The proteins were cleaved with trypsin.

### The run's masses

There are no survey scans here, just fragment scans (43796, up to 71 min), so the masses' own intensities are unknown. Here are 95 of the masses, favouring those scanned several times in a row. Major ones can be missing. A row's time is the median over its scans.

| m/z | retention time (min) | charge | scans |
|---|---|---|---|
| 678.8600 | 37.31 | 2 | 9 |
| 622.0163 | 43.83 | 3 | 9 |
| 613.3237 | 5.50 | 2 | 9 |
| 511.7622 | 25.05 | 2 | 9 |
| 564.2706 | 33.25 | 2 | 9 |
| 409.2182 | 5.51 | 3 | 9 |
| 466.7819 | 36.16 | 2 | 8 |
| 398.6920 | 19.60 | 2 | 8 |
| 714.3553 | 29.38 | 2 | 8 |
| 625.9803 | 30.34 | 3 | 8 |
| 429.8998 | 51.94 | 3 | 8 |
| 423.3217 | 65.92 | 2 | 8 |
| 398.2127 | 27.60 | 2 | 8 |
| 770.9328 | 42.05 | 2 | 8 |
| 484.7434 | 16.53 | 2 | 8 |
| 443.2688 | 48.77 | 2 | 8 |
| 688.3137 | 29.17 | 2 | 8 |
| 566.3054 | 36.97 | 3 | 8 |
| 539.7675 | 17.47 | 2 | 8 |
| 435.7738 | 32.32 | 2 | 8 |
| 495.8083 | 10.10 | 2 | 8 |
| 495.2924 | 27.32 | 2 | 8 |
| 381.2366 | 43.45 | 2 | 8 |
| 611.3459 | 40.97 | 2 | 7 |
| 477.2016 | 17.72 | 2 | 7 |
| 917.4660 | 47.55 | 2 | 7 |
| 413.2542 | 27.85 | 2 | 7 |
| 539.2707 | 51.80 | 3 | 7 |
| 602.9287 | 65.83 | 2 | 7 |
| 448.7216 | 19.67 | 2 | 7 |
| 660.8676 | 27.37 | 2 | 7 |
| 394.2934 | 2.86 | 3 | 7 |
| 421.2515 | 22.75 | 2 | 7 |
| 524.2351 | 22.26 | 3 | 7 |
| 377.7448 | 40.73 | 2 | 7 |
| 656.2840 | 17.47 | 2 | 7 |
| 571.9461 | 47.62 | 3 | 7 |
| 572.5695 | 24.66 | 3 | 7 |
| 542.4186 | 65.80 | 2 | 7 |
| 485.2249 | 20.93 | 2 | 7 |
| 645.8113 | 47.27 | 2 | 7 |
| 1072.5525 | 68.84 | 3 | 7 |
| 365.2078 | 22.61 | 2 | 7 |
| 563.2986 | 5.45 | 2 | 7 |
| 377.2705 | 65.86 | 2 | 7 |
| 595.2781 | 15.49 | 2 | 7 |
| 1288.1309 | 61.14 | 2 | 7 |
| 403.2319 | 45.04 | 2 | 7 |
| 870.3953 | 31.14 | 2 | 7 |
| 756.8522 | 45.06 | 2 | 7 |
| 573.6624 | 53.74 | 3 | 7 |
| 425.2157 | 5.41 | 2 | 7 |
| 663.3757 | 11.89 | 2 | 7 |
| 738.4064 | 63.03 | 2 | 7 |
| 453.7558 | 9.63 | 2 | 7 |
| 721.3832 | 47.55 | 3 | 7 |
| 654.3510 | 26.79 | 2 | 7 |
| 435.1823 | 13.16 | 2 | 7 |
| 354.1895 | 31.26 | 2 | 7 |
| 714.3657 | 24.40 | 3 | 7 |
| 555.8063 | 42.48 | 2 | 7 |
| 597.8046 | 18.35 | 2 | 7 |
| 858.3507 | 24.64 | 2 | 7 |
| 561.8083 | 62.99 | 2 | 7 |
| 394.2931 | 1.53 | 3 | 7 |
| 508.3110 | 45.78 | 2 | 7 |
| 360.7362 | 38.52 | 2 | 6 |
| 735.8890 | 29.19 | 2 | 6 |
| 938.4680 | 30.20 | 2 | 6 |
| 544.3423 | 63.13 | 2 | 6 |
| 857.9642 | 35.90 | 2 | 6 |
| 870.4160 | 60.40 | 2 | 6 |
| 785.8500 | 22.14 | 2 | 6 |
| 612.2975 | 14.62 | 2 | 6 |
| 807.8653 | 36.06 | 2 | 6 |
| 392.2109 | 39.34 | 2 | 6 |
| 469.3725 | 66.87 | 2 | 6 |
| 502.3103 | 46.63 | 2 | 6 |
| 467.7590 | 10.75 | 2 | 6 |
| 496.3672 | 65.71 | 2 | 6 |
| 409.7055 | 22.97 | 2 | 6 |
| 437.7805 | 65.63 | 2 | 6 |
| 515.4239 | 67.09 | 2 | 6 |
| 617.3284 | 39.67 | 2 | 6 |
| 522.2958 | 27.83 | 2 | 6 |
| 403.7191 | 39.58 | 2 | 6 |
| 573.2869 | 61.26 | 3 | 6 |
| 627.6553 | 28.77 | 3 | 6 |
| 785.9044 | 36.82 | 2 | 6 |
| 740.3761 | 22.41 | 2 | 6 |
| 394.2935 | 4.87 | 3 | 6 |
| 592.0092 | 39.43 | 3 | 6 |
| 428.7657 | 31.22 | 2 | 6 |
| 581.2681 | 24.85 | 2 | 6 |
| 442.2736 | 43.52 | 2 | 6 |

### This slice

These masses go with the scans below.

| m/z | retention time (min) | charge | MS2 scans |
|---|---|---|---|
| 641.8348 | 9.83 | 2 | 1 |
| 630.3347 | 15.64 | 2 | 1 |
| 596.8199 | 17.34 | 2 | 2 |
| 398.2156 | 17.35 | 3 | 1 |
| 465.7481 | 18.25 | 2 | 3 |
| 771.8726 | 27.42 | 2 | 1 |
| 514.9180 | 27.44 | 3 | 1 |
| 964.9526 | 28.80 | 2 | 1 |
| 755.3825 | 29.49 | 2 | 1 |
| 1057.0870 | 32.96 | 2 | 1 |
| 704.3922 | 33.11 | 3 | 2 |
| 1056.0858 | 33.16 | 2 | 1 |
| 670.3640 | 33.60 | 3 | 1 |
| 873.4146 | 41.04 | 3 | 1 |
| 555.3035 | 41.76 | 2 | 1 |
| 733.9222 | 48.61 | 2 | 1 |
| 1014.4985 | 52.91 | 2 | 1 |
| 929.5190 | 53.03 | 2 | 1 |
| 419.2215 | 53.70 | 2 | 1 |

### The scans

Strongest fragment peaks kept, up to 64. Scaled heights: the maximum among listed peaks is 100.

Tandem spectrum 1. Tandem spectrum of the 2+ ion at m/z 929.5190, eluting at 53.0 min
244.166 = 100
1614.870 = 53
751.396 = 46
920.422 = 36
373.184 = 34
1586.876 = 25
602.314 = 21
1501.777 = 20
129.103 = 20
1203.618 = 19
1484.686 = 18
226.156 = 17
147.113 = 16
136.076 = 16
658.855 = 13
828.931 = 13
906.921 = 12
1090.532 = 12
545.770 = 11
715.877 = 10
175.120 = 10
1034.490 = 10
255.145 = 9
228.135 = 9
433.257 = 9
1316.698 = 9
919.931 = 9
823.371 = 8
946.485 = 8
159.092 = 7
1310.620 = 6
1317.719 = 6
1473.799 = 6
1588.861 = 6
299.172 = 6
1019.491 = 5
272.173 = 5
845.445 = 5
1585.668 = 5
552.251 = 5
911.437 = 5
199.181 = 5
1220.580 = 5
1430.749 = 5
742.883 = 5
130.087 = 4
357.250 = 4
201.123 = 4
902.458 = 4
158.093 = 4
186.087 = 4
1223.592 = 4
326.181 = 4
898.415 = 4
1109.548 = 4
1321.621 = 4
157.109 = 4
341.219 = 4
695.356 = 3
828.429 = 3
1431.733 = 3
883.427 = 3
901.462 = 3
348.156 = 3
Rank 1: LYRPWSSEALLNAIPK (almost certain)
Assigned peaks:
129.10: y1-H2O
130.09: y1-NH3
136.08: immonium Y
147.11: y1
158.09: int. NA-CO
159.09: immonium W
186.09: int. NA
226.16: y2-H2O
228.14: int. LN
244.17: y2
299.17: int. LNA
341.22: int. LLN
357.25: y3
433.26: b3
545.77: b9(2+)
602.31: b10(2+)
658.86: b11(2+)
715.88: b12(2+)
742.88: b13-NH3(2+)
751.40: b13(2+)
1019.49: b8
1090.53: b9
1203.62: b10
1316.70: b11
1430.75: b12
1501.78: b13
1586.88: a14
1614.87: b14

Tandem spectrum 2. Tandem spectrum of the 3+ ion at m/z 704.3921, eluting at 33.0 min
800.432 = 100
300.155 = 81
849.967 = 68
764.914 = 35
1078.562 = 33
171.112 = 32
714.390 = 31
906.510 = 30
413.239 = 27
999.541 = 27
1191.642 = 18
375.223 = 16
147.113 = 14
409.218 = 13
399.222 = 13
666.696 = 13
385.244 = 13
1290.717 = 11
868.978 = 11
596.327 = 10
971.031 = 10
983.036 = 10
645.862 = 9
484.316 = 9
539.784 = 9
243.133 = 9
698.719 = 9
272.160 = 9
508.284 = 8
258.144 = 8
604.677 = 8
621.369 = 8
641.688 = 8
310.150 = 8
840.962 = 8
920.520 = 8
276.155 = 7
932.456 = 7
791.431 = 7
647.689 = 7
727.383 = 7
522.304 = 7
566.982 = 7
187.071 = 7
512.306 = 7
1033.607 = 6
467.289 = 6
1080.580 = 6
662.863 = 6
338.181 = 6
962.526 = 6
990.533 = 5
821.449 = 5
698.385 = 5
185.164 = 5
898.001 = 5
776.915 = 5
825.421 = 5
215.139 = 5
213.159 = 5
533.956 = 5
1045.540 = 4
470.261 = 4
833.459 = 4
Rank 1: LGELVATHVIPRPHTDVEK (almost certain)
Assigned peaks:
147.11: y1
171.11: b2
185.16: int. LV-CO
187.07: int. GE
213.16: int. LV
215.14: int. EL-CO
243.13: int. EL
258.14: y2-H2O
272.16: a3
276.16: y2
300.16: b3
310.15: int. ATH
338.18: int. THV
375.22: y3
385.24: a4
399.22: int. GELV
409.22: int. VATH
413.24: b4
484.32: a5
512.31: b5
539.78: y9(2+)
596.33: y10(2+)
604.68: y16(3+)
645.86: y11(2+)
647.69: y17(3+)
666.70: y18(3+)
698.39: precursor-H2O(3+)
698.72: precursor-NH3(3+)
714.39: y12(2+)
764.91: y13(2+)
791.43: y14-H2O(2+)
800.43: y14(2+)
821.45: b8
840.96: y15-H2O(2+)
849.97: y15(2+)
868.98: b16(2+)
898.00: y16-NH3(2+)
906.51: y16(2+)
920.52: b9
971.03: y17(2+)
983.04: b18(2+)
990.53: y18-H2O(2+)
999.54: y18(2+)
1033.61: b10
1078.56: y9
1191.64: y10
1290.72: y11

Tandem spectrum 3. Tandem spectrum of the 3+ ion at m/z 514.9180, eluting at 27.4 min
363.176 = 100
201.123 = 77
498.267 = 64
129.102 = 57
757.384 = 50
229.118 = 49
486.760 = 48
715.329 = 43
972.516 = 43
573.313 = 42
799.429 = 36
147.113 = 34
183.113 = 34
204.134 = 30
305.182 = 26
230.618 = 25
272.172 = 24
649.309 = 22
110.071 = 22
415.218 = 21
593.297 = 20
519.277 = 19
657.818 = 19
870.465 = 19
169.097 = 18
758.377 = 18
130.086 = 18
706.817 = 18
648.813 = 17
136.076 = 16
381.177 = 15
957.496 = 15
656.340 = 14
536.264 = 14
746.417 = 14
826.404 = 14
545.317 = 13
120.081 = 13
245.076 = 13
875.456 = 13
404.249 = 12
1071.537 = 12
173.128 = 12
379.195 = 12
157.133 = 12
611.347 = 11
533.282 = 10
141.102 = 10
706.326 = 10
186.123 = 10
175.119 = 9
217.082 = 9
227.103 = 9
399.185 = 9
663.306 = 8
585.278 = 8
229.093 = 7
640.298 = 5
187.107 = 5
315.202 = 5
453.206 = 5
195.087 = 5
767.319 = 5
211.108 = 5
Rank 1: LDENNSITHDVTGK (almost certain)
Assigned peaks:
110.07: immonium H
129.10: y1-H2O
130.09: y1-NH3
147.11: y1
186.12: y2-H2O
187.11: y2-NH3
201.12: a2
204.13: y2
211.11: b2-H2O
217.08: int. DE-CO
229.09: int. NN
229.12: b2
245.08: int. DE
305.18: y3
379.20: y7(2+)
404.25: y4
453.21: int. THDV
519.28: y5
593.30: y11(2+)
648.81: y12-H2O(2+)
649.31: y12-NH3(2+)
656.34: y6
657.82: y12(2+)
706.33: y13-H2O(2+)
706.82: y13-NH3(2+)
715.33: y13(2+)
757.38: y7
870.47: y8
957.50: y9
1071.54: y10

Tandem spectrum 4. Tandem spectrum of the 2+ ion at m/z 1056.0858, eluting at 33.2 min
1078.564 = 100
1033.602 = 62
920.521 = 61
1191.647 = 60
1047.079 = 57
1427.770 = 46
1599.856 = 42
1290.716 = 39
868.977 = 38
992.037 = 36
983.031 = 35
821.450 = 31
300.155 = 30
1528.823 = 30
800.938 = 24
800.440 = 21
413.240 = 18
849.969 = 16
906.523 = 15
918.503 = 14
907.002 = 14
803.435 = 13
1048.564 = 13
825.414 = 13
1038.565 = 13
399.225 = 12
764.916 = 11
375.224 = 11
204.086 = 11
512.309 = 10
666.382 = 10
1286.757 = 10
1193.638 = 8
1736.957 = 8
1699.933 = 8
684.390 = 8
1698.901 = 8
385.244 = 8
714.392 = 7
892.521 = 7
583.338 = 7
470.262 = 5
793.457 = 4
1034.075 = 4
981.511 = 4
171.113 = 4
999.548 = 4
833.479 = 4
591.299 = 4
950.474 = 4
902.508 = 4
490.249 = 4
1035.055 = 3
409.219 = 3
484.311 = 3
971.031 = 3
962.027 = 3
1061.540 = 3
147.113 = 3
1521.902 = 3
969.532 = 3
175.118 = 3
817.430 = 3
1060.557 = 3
The same neutral mass as scan 2, at another charge and at about the same time. Recurring here: scan 2's y10, y11, y12(2+), y13(2+), y14(2+), y15(2+), y17(2+) and y18(2+).
Rank 1: LGELVATHVIPRPHTDVEK (almost certain)
Assigned peaks:
147.11: y1
171.11: b2
300.16: b3
375.22: y3
385.24: a4
399.23: int. GELV
409.22: int. VATH
413.24: b4
484.31: a5
490.25: y4
512.31: b5
583.34: b6
591.30: y5
666.38: b7-H2O
684.39: b7
714.39: y12(2+)
764.92: y13(2+)
793.46: a8
800.44: y14(2+)
800.94: y14(2+) iso1
803.44: b8-H2O
821.45: b8
825.41: y7
849.97: y15(2+)
868.98: b16(2+)
892.52: a9
902.51: b9-H2O
918.50: b17(2+)
920.52: b9
962.03: y17-H2O(2+)
971.03: y17(2+)
981.51: y8
983.03: b18(2+)
999.55: y18(2+)
1033.60: b10
1047.08: precursor-H2O(2+)
1060.56: y9-H2O
1061.54: y9-NH3
1078.56: y9
1191.65: y10
1286.76: b12
1290.72: y11
1427.77: y12
1528.82: y13
1599.86: y14
1736.96: b16

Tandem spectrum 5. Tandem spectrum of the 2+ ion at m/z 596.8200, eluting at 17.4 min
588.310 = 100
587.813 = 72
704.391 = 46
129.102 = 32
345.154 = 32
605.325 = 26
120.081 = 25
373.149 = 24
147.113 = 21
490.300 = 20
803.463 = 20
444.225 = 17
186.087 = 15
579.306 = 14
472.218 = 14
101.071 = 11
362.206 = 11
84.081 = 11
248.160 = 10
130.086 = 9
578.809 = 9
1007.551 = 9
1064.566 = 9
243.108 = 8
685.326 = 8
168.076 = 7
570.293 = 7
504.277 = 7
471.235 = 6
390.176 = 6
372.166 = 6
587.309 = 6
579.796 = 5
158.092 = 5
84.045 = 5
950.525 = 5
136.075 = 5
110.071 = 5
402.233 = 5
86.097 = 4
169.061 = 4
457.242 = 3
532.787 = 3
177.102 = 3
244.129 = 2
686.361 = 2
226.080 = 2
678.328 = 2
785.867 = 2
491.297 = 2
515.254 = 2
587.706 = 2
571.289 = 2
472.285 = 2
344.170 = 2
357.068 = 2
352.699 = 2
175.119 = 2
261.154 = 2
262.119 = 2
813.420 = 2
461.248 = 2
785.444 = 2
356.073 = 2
Rank 1: QGGFVVDKNTK (almost certain)
Assigned peaks:
84.05: immonium Q-NH3
84.08: immonium K-NH3
101.07: a1
120.08: immonium F
129.10: y1-H2O
130.09: y1-NH3
147.11: y1
158.09: a2
168.08: b2-H2O
169.06: b2-NH3
186.09: b2
226.08: b3-NH3
243.11: b3
244.13: int. DK
248.16: y2
262.12: int. GGF
352.70: y6(2+)
362.21: y3
372.17: b4-H2O
373.15: b4-NH3
390.18: b4
402.23: y7(2+)
457.24: int. VDKN
471.24: b5-H2O
472.22: b5-NH3
472.29: y4-H2O
490.30: y4
504.28: y9(2+)
515.25: b10-NH3(2+)
532.79: y10(2+)
570.29: b6-H2O
571.29: b6-NH3
587.31: y5-H2O
587.81: precursor-H2O(2+)
588.31: b6
605.33: y5
685.33: b7-H2O
704.39: y6
785.44: y7-H2O
803.46: y7
813.42: b8-H2O
950.53: y8
1007.55: y9
1064.57: y10

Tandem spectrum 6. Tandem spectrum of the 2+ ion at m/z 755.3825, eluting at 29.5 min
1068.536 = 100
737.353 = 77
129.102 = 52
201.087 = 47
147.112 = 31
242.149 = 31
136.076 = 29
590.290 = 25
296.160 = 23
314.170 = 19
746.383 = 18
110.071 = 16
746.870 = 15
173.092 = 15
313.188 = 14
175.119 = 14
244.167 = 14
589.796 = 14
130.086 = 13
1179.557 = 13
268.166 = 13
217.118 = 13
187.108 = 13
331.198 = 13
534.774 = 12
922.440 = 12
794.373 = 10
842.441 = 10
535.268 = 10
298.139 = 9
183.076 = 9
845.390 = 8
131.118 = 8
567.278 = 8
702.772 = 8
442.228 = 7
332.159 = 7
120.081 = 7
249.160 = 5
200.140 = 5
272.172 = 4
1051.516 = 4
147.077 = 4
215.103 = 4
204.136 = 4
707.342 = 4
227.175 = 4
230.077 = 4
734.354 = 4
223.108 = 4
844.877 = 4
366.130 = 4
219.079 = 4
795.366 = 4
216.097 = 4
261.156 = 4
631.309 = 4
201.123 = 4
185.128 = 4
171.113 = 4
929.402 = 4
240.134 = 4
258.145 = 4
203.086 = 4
Rank 1: EALQPEFKEYQK (almost certain)
Assigned peaks:
120.08: immonium F
129.10: y1-H2O
130.09: y1-NH3
136.08: immonium Y
147.11: y1
173.09: a2
183.08: b2-H2O
185.13: int. AL
201.09: b2
242.15: int. LQ
258.15: y2-NH3
296.16: b3-H2O
313.19: int. ALQ
314.17: b3
442.23: b4
534.77: y8(2+)
567.28: y4
589.80: y9-H2O(2+)
590.29: y9-NH3(2+)
631.31: int. PEFKE
746.38: precursor-H2O(2+)
746.87: precursor-NH3(2+)
794.37: int. PEFKEY
842.44: y6
1051.52: y8-NH3
1068.54: y8
1179.56: y9-NH3

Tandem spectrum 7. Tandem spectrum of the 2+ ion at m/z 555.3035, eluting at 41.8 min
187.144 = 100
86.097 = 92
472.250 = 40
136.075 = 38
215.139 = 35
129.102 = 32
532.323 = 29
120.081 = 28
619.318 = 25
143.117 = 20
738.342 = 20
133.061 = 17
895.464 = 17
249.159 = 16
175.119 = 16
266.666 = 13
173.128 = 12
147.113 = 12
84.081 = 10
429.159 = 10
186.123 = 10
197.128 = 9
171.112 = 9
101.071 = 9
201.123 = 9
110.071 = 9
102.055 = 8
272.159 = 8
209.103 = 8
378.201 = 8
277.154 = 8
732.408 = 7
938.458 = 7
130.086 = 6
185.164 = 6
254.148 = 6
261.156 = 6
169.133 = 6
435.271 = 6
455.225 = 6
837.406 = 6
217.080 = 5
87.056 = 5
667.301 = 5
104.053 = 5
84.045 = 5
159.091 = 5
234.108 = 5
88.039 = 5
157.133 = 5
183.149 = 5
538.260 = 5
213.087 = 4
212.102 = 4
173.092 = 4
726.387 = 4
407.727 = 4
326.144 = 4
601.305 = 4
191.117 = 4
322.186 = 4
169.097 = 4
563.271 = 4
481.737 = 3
Rank 1: TIYIFPNNK (almost certain)
Assigned peaks:
84.08: immonium K-NH3
86.10: immonium L/I
87.06: immonium N
120.08: immonium F
129.10: y1-H2O
130.09: y1-NH3
136.08: immonium Y
147.11: y1
187.14: a2
197.13: b2-H2O
212.10: int. PN
215.14: b2
249.16: int. IY-CO
261.16: y2
277.15: int. IY
326.14: int. PNN
378.20: b3
455.23: y4-NH3
472.25: y4
619.32: y5
732.41: y6
895.46: y7

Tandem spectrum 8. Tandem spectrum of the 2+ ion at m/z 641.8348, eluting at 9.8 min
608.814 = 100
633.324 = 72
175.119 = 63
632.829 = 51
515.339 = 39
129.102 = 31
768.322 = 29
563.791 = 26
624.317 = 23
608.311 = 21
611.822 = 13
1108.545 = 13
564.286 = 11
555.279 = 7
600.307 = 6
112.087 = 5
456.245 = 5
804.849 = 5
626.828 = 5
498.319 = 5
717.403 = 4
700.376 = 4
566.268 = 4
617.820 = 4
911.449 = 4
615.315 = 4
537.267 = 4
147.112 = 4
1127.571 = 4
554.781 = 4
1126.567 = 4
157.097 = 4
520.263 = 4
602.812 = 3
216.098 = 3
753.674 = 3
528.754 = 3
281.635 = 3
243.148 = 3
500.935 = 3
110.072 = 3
Rank 1: GVSQGHSDAIRR (more likely than not)
Assigned peaks:
110.07: immonium H
112.09: immonium R-NH3
129.10: a2
157.10: b2
175.12: y1
216.10: int. SQ
456.25: y8(2+)
498.32: y4-NH3
515.34: y4
520.26: y9(2+)
554.78: b11(2+)
555.28: y10-NH3(2+)
563.79: y10(2+)
566.27: b6
632.83: precursor-H2O(2+)
633.32: precursor-NH3(2+)
700.38: y6-NH3
717.40: y6
768.32: b8
1108.55: b11
1126.57: y10
1127.57: y10 iso1

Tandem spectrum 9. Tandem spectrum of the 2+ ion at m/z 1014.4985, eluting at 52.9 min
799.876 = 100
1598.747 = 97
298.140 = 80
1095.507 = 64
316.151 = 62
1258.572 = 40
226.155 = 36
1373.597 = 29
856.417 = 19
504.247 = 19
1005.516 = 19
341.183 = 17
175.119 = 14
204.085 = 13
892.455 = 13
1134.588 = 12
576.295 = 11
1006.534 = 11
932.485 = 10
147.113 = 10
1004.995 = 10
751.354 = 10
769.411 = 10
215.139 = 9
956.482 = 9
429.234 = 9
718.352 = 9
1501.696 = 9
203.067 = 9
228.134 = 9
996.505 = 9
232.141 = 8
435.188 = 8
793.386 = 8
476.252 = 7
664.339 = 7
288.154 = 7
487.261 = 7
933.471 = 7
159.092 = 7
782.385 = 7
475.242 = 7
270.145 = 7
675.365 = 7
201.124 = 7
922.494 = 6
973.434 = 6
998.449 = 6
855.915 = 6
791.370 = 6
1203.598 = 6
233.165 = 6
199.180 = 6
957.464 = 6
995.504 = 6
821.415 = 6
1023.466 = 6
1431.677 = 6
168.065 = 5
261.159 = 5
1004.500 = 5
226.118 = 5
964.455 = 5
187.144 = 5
Rank 1: DSLLPKDYPC(cam)YVTGWGR selected as M+1 (highly likely)
Assigned peaks:
159.09: immonium W
175.12: y1
201.12: int. SL
203.07: b2
226.16: int. PK
232.14: y2
288.15: a3
298.14: b3-H2O
316.15: b3
341.18: int. PKD
429.23: b4
475.24: y4
504.25: int. PKDY
576.30: y5
675.37: y6
751.35: y12(2+)
769.41: b7
791.37: y13-NH3(2+)
799.88: y13(2+)
856.42: y14(2+)
932.49: b8
956.48: y16(2+)
998.45: y8
1005.00: precursor-H2O(2+)
1095.51: y9
1258.57: y10
1373.60: y11
1501.70: y12
1598.75: y13

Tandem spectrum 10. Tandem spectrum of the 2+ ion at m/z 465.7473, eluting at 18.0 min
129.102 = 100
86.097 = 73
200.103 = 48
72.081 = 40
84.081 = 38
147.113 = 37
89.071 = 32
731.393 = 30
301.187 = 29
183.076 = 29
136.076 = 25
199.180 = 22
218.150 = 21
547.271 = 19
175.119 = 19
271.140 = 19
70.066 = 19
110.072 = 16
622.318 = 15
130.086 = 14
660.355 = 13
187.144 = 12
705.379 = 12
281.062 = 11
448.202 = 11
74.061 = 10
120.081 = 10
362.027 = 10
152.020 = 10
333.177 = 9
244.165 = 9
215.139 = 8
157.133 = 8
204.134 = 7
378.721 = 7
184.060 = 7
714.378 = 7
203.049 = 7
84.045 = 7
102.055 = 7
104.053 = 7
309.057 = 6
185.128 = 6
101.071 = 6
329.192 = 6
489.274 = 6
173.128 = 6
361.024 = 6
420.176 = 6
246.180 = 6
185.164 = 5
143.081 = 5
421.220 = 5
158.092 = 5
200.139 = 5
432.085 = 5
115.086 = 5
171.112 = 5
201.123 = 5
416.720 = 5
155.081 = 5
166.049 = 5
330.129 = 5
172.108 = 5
Rank 1: AQAIVDDAK (almost certain)
Assigned peaks:
72.08: immonium V
84.05: immonium Q-NH3
84.08: immonium K-NH3
86.10: immonium L/I
101.07: immonium Q
129.10: y1-H2O
130.09: y1-NH3
147.11: y1
157.13: int. AI-CO
172.11: a2
183.08: b2-NH3
185.13: int. AI
200.10: b2
200.14: y2-H2O
201.12: y2-NH3
218.15: y2
271.14: b3
330.13: int. VDD
333.18: y3
421.22: y8-H2O(2+)
448.20: y4
547.27: y5
660.36: y6
731.39: y7

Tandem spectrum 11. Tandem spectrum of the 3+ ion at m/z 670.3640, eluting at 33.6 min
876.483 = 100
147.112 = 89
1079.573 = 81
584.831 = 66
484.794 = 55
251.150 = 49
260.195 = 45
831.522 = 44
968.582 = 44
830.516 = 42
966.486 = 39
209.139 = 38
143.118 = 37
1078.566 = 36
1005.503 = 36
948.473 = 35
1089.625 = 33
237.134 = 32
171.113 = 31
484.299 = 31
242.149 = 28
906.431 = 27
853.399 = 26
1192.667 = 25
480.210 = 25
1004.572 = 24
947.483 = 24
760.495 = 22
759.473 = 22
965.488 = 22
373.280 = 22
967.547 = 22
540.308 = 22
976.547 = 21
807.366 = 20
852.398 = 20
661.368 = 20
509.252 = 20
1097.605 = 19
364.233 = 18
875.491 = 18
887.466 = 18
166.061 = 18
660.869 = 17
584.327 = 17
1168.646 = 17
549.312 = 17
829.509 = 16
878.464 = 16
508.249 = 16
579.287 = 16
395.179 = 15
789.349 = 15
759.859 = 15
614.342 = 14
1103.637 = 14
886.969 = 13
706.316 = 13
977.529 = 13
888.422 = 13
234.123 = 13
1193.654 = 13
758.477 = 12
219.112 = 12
Rank 1: HVENPETVVKPGETVFVK (highly likely)
Assigned peaks:
147.11: y1
209.14: a2
237.13: b2
395.18: b7-H2O(2+)
706.32: b6
789.35: b7-H2O
807.37: b7
876.48: y8
878.46: y16-NH3(2+)
886.97: y16(2+)
887.47: y16(2+) iso1
888.42: b8-H2O
906.43: b8
1004.57: y9
1005.50: b9
1103.64: y10
Looks chimeric with: GIAEHAANSILIK, charge 2, m/z 668.88; its peaks: b2 171.11, b3 242.15, y2 260.20, y3 373.28, b5 508.25, b6 579.29, y7 758.48, y8 829.51

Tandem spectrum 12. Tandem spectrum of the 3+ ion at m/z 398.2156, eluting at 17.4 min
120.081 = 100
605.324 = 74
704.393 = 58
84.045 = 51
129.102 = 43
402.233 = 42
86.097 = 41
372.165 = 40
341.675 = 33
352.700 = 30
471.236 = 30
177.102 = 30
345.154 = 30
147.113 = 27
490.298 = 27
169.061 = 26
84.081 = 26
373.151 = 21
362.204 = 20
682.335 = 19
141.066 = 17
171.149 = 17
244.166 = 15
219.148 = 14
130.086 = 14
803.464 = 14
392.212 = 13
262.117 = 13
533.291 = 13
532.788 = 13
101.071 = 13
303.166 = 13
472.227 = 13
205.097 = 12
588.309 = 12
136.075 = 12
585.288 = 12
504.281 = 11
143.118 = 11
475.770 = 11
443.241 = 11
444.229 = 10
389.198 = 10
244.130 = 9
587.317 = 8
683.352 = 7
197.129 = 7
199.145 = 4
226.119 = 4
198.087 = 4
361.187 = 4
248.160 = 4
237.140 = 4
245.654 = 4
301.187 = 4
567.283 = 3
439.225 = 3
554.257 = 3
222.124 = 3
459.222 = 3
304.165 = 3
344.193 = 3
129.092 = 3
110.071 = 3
The same neutral mass as scan 5, in a different charge state and at about the same time. Shared peaks include that scan's y4, y5, y6, y6(2+), y7, y7(2+), y9(2+) and y10(2+).
Rank 1: QGGFVVDKNTK (almost certain)
Assigned peaks:
84.05: immonium Q-NH3
84.08: immonium K-NH3
101.07: a1
120.08: immonium F
129.10: y1-H2O
130.09: y1-NH3
147.11: y1
169.06: b2-NH3
171.15: int. VV-CO
177.10: int. GF-CO
199.15: int. VV
205.10: int. GF
237.14: y4-NH3(2+)
244.13: int. DK
245.65: y4(2+)
248.16: y2
262.12: int. GGF
303.17: y5(2+)
304.17: int. GFV
344.19: y3-H2O
352.70: y6(2+)
361.19: int. GGFV
362.20: y3
372.17: b4-H2O
373.15: b4-NH3
392.21: precursor-H2O(3+)
402.23: y7(2+)
459.22: int. DKNT
471.24: b5-H2O
472.23: b5-NH3
475.77: y8(2+)
490.30: y4
504.28: y9(2+)
532.79: y10(2+)
533.29: y10(2+) iso1
587.32: y5-H2O
588.31: b6
605.32: y5
704.39: y6
803.46: y7

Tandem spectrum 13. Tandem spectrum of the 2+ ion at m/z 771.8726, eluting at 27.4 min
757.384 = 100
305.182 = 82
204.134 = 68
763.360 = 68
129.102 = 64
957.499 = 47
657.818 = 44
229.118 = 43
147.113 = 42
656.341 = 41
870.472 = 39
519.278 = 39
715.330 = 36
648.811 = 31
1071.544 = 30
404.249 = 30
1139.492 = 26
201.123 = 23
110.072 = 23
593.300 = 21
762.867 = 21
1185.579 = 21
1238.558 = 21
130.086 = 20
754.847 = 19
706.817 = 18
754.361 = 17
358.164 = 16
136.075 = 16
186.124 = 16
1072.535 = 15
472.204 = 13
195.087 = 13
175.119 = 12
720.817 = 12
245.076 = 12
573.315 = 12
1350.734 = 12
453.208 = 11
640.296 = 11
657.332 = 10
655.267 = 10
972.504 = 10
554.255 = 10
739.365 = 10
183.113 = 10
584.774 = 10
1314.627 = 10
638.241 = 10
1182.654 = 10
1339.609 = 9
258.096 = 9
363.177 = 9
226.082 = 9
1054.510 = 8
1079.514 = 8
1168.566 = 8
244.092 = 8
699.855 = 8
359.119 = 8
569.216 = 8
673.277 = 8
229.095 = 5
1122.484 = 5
The same neutral mass as scan 3, at another charge and at about the same time. Shared peaks include scan 3's y6, y7, y8, y9, y10, y11(2+), y12(2+) and y13(2+).
Rank 1: LDENNSITHDVTGK (almost certain)
Assigned peaks:
110.07: immonium H
129.10: y1-H2O
130.09: y1-NH3
147.11: y1
186.12: y2-H2O
201.12: a2
204.13: y2
226.08: int. EN-H2O
229.10: int. NN
229.12: b2
244.09: int. EN
245.08: int. DE
305.18: y3
358.16: b3
359.12: int. DEN
404.25: y4
453.21: int. THDV
472.20: b4
519.28: y5
569.22: b5-NH3
593.30: y11(2+)
648.81: y12-H2O(2+)
655.27: b6-H2O
656.34: y6
657.82: y12(2+)
673.28: b6
706.82: y13-NH3(2+)
715.33: y13(2+)
739.37: y7-H2O
757.38: y7
762.87: precursor-H2O(2+)
763.36: precursor-NH3(2+)
870.47: y8
957.50: y9
1054.51: y10-NH3
1071.54: y10
1139.49: b10
1168.57: y11-NH3
1185.58: y11
1238.56: b11
1314.63: y12
1339.61: b12

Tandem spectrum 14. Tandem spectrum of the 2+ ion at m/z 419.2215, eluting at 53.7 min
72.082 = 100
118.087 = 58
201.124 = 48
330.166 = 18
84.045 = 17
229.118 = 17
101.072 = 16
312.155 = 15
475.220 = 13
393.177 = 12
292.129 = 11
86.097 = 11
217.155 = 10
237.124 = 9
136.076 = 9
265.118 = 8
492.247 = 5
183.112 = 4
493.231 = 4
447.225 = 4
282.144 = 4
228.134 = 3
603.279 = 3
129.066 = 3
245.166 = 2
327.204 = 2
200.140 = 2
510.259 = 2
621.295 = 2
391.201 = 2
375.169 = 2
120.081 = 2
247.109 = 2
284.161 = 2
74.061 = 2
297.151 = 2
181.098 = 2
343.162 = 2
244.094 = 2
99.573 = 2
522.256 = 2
Rank 1: DLTYQVV (highly likely)
Assigned peaks:
72.08: immonium V
74.06: immonium T
84.05: immonium Q-NH3
86.10: immonium L/I
101.07: immonium Q
118.09: y1
136.08: immonium Y
200.14: int. QV-CO
201.12: a2
217.16: y2
228.13: int. QV
229.12: b2
237.12: int. TY-CO
247.11: int. TY-H2O
265.12: int. TY
292.13: int. YQ
312.16: b3-H2O
327.20: y3-H2O
330.17: b3
375.17: int. TYQ-H2O
391.20: int. YQV
393.18: int. TYQ
475.22: b4-H2O
492.25: int. TYQV
493.23: b4
603.28: b5-H2O
621.30: b5

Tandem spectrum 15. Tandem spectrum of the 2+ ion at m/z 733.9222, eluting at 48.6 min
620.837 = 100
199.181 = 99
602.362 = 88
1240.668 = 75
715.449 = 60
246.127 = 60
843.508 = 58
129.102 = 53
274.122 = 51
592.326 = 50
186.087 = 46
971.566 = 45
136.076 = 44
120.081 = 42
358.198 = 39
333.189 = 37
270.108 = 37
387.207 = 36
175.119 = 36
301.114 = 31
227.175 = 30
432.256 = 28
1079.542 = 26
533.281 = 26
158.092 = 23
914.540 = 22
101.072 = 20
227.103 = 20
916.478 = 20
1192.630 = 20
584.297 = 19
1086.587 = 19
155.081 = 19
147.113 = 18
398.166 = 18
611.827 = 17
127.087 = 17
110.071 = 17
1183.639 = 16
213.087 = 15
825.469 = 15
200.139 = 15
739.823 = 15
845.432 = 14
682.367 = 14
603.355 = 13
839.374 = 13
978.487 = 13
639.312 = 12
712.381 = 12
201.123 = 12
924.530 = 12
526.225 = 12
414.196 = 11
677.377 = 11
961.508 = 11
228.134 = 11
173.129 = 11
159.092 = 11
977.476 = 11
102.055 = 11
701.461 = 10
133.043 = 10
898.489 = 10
Rank 1: LIGPDGAQLGIVSAR (almost certain)
Assigned peaks:
101.07: immonium Q
127.09: int. GP-CO
155.08: int. GP
158.09: y1-NH3
175.12: y1
199.18: a2
213.09: int. PD
227.18: b2
270.11: int. GPD
333.19: y3
432.26: y4
592.33: y12(2+)
602.36: y6
611.83: y13-H2O(2+)
620.84: y13(2+)
677.38: y14(2+)
715.45: y7
843.51: y8
914.54: y9
971.57: y10
1086.59: y11
1183.64: y12
1240.67: y13

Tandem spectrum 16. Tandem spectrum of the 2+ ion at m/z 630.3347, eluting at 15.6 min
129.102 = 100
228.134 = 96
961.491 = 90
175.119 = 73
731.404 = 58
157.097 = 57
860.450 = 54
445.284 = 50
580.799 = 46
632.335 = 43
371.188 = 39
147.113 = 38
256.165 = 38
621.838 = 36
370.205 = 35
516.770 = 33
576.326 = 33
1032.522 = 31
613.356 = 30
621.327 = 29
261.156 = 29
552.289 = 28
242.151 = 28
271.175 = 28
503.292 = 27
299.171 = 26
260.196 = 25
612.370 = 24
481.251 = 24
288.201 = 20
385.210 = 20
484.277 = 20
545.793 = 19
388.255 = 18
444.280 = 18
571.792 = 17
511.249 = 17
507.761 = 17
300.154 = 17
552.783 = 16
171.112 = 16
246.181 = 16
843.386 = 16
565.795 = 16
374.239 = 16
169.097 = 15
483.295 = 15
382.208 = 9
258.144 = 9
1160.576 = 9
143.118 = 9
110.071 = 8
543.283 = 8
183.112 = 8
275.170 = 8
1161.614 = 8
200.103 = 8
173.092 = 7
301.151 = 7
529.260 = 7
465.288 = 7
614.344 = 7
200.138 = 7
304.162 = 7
Rank 1: VGAATEVEAKER (almost certain)
Assigned peaks:
129.10: a2
157.10: b2
173.09: int. AT
175.12: y1
200.10: int. GAA
200.14: a3
228.13: b3
258.14: int. KE
271.18: a4
299.17: b4
300.15: int. VEA
301.15: int. GAAT
304.16: y2
382.21: b5-H2O
481.25: y8(2+)
503.29: y4
507.76: y9-H2O(2+)
511.25: b6-H2O
516.77: y9(2+)
529.26: b6
543.28: b11(2+)
552.29: y10(2+)
571.79: y11-H2O(2+)
580.80: y11(2+)
621.33: precursor-H2O(2+)
632.34: y5
731.40: y6
860.45: y7
961.49: y8
1032.52: y9

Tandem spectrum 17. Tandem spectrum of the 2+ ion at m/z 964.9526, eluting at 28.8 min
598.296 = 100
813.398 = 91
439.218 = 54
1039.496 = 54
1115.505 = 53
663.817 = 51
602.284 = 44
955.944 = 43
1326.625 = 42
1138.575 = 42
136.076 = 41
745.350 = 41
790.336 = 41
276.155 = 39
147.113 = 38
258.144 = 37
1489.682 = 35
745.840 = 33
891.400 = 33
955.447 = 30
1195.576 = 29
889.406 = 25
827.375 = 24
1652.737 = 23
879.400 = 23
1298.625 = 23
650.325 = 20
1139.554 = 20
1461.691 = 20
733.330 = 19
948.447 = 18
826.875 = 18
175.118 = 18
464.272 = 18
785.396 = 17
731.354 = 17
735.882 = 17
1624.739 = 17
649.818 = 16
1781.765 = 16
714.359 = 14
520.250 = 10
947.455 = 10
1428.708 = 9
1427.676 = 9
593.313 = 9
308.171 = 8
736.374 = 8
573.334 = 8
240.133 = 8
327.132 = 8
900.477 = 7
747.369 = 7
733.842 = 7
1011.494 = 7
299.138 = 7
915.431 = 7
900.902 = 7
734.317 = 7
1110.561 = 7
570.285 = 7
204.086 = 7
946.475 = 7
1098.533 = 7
Rank 1: VAHREGYPEVGMYYEK selected as M+1 (almost certain)
Assigned peaks:
136.08: immonium Y
147.11: y1
258.14: y2-H2O
276.16: y2
299.14: int. YY-CO
308.17: b3
327.13: int. YY
439.22: y3
464.27: b4
520.25: b9(2+)
593.31: b5
598.30: b11(2+)
602.28: y4
663.82: b12(2+)
733.33: y5
745.35: b13(2+)
790.34: y6
813.40: b7
826.88: b14(2+)
827.38: b14(2+) iso1
879.40: y14(2+)
889.41: y7
891.40: b15(2+)
955.45: precursor-H2O(2+)
955.94: precursor-NH3(2+)
1011.49: a9
1039.50: b9
1110.56: a10
1115.51: y9
1138.58: b10
1195.58: b11
1298.63: a12
1326.63: b12
1461.69: a13
1489.68: b13
1652.74: b14

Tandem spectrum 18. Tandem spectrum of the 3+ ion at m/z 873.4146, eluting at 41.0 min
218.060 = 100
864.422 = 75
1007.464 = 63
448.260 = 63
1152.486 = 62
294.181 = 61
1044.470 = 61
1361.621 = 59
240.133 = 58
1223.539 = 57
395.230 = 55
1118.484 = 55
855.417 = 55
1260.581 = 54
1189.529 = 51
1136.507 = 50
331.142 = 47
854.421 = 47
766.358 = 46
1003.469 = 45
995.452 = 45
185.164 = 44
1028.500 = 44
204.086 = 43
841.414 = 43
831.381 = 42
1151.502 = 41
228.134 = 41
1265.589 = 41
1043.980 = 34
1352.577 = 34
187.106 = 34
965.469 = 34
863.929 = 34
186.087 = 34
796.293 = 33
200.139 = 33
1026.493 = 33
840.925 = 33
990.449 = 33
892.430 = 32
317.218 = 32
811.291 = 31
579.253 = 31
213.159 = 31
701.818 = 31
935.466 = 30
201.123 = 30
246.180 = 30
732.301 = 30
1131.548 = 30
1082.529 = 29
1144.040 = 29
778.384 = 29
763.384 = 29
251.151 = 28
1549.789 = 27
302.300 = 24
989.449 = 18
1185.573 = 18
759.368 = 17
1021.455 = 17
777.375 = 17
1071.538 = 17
Rank 1: GC(cam)IVTPHLGASTAESEDNC(cam)AVMAVK selected as M+1 (highly likely)
Assigned peaks:
218.06: b2
246.18: y2
317.22: y3
331.14: b3
448.26: y4
778.38: y7
892.43: y8
935.47: b9
989.45: y9-H2O
990.45: y9-NH3
995.45: y19(2+)
1007.46: y9
1043.98: y20(2+)
1118.48: y10-H2O
1136.51: y10
1144.04: y22(2+)
1223.54: y11
1352.58: y12

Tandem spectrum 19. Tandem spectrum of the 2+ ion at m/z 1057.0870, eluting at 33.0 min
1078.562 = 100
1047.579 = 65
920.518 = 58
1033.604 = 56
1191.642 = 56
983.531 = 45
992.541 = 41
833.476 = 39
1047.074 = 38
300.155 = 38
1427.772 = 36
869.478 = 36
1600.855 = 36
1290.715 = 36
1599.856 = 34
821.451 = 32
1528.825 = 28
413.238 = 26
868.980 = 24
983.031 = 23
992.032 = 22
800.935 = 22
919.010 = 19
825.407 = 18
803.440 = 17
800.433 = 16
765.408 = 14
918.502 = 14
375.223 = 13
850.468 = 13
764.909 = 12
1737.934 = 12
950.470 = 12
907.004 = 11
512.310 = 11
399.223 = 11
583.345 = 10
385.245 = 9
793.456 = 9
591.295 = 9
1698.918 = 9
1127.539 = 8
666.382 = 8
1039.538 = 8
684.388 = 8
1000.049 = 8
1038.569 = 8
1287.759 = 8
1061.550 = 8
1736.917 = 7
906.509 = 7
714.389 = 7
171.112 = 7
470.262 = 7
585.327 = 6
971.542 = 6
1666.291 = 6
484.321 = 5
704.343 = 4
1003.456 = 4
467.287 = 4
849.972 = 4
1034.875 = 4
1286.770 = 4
Rank 1: LGELVATHVIPRPHTDVEK selected as M+2 (almost certain)
Assigned peaks:
171.11: b2
300.16: b3
375.22: y3
385.25: a4
399.22: int. GELV
413.24: b4
512.31: b5
583.35: b6
591.30: y5
666.38: b7-H2O
684.39: b7
704.34: int. PRPHTD
714.39: y12(2+)
764.91: y13(2+)
765.41: y13(2+) iso1
793.46: a8
800.43: y14(2+)
800.94: y14(2+) iso1
803.44: b8-H2O
821.45: b8
825.41: y7
849.97: y15(2+)
850.47: y15(2+) iso1
868.98: b16(2+)
869.48: b16(2+) iso1
906.51: y16(2+)
907.00: y16(2+) iso1
918.50: b17(2+)
919.01: b17(2+) iso1
920.52: b9
983.03: b18(2+)
983.53: b18(2+) iso1
1033.60: b10
1047.07: precursor-H2O(2+)
1047.58: precursor-NH3(2+)
1061.55: y9-NH3
1078.56: y9
1191.64: y10
1286.77: b12
1290.72: y11
1427.77: y12
1528.83: y13
1599.86: y14
1600.86: y14 iso1
1698.92: y15

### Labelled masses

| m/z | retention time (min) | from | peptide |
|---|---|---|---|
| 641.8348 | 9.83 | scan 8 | GVSQGHSDAIRR (uncertain) |
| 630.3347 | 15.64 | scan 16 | VGAATEVEAKER |
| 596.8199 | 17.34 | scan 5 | QGGFVVDKNTK |
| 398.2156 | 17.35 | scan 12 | QGGFVVDKNTK |
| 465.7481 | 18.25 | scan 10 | AQAIVDDAK |
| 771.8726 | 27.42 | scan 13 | LDENNSITHDVTGK |
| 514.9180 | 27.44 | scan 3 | LDENNSITHDVTGK |
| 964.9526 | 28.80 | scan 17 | VAHREGYPEVGMYYEK selected as M+1 |
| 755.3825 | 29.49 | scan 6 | EALQPEFKEYQK |
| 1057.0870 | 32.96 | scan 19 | LGELVATHVIPRPHTDVEK selected as M+2 |
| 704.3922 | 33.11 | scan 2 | LGELVATHVIPRPHTDVEK |
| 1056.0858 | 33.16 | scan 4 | LGELVATHVIPRPHTDVEK |
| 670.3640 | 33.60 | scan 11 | HVENPETVVKPGETVFVK |
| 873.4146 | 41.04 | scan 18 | GC(cam)IVTPHLGASTAESEDNC(cam)AVMAVK selected as M+1 |
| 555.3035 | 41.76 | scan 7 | TIYIFPNNK |
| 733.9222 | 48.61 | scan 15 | LIGPDGAQLGIVSAR |
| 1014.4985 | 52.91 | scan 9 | DSLLPKDYPC(cam)YVTGWGR selected as M+1 |
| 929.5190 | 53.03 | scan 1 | LYRPWSSEALLNAIPK |
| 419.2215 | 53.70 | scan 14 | DLTYQVV |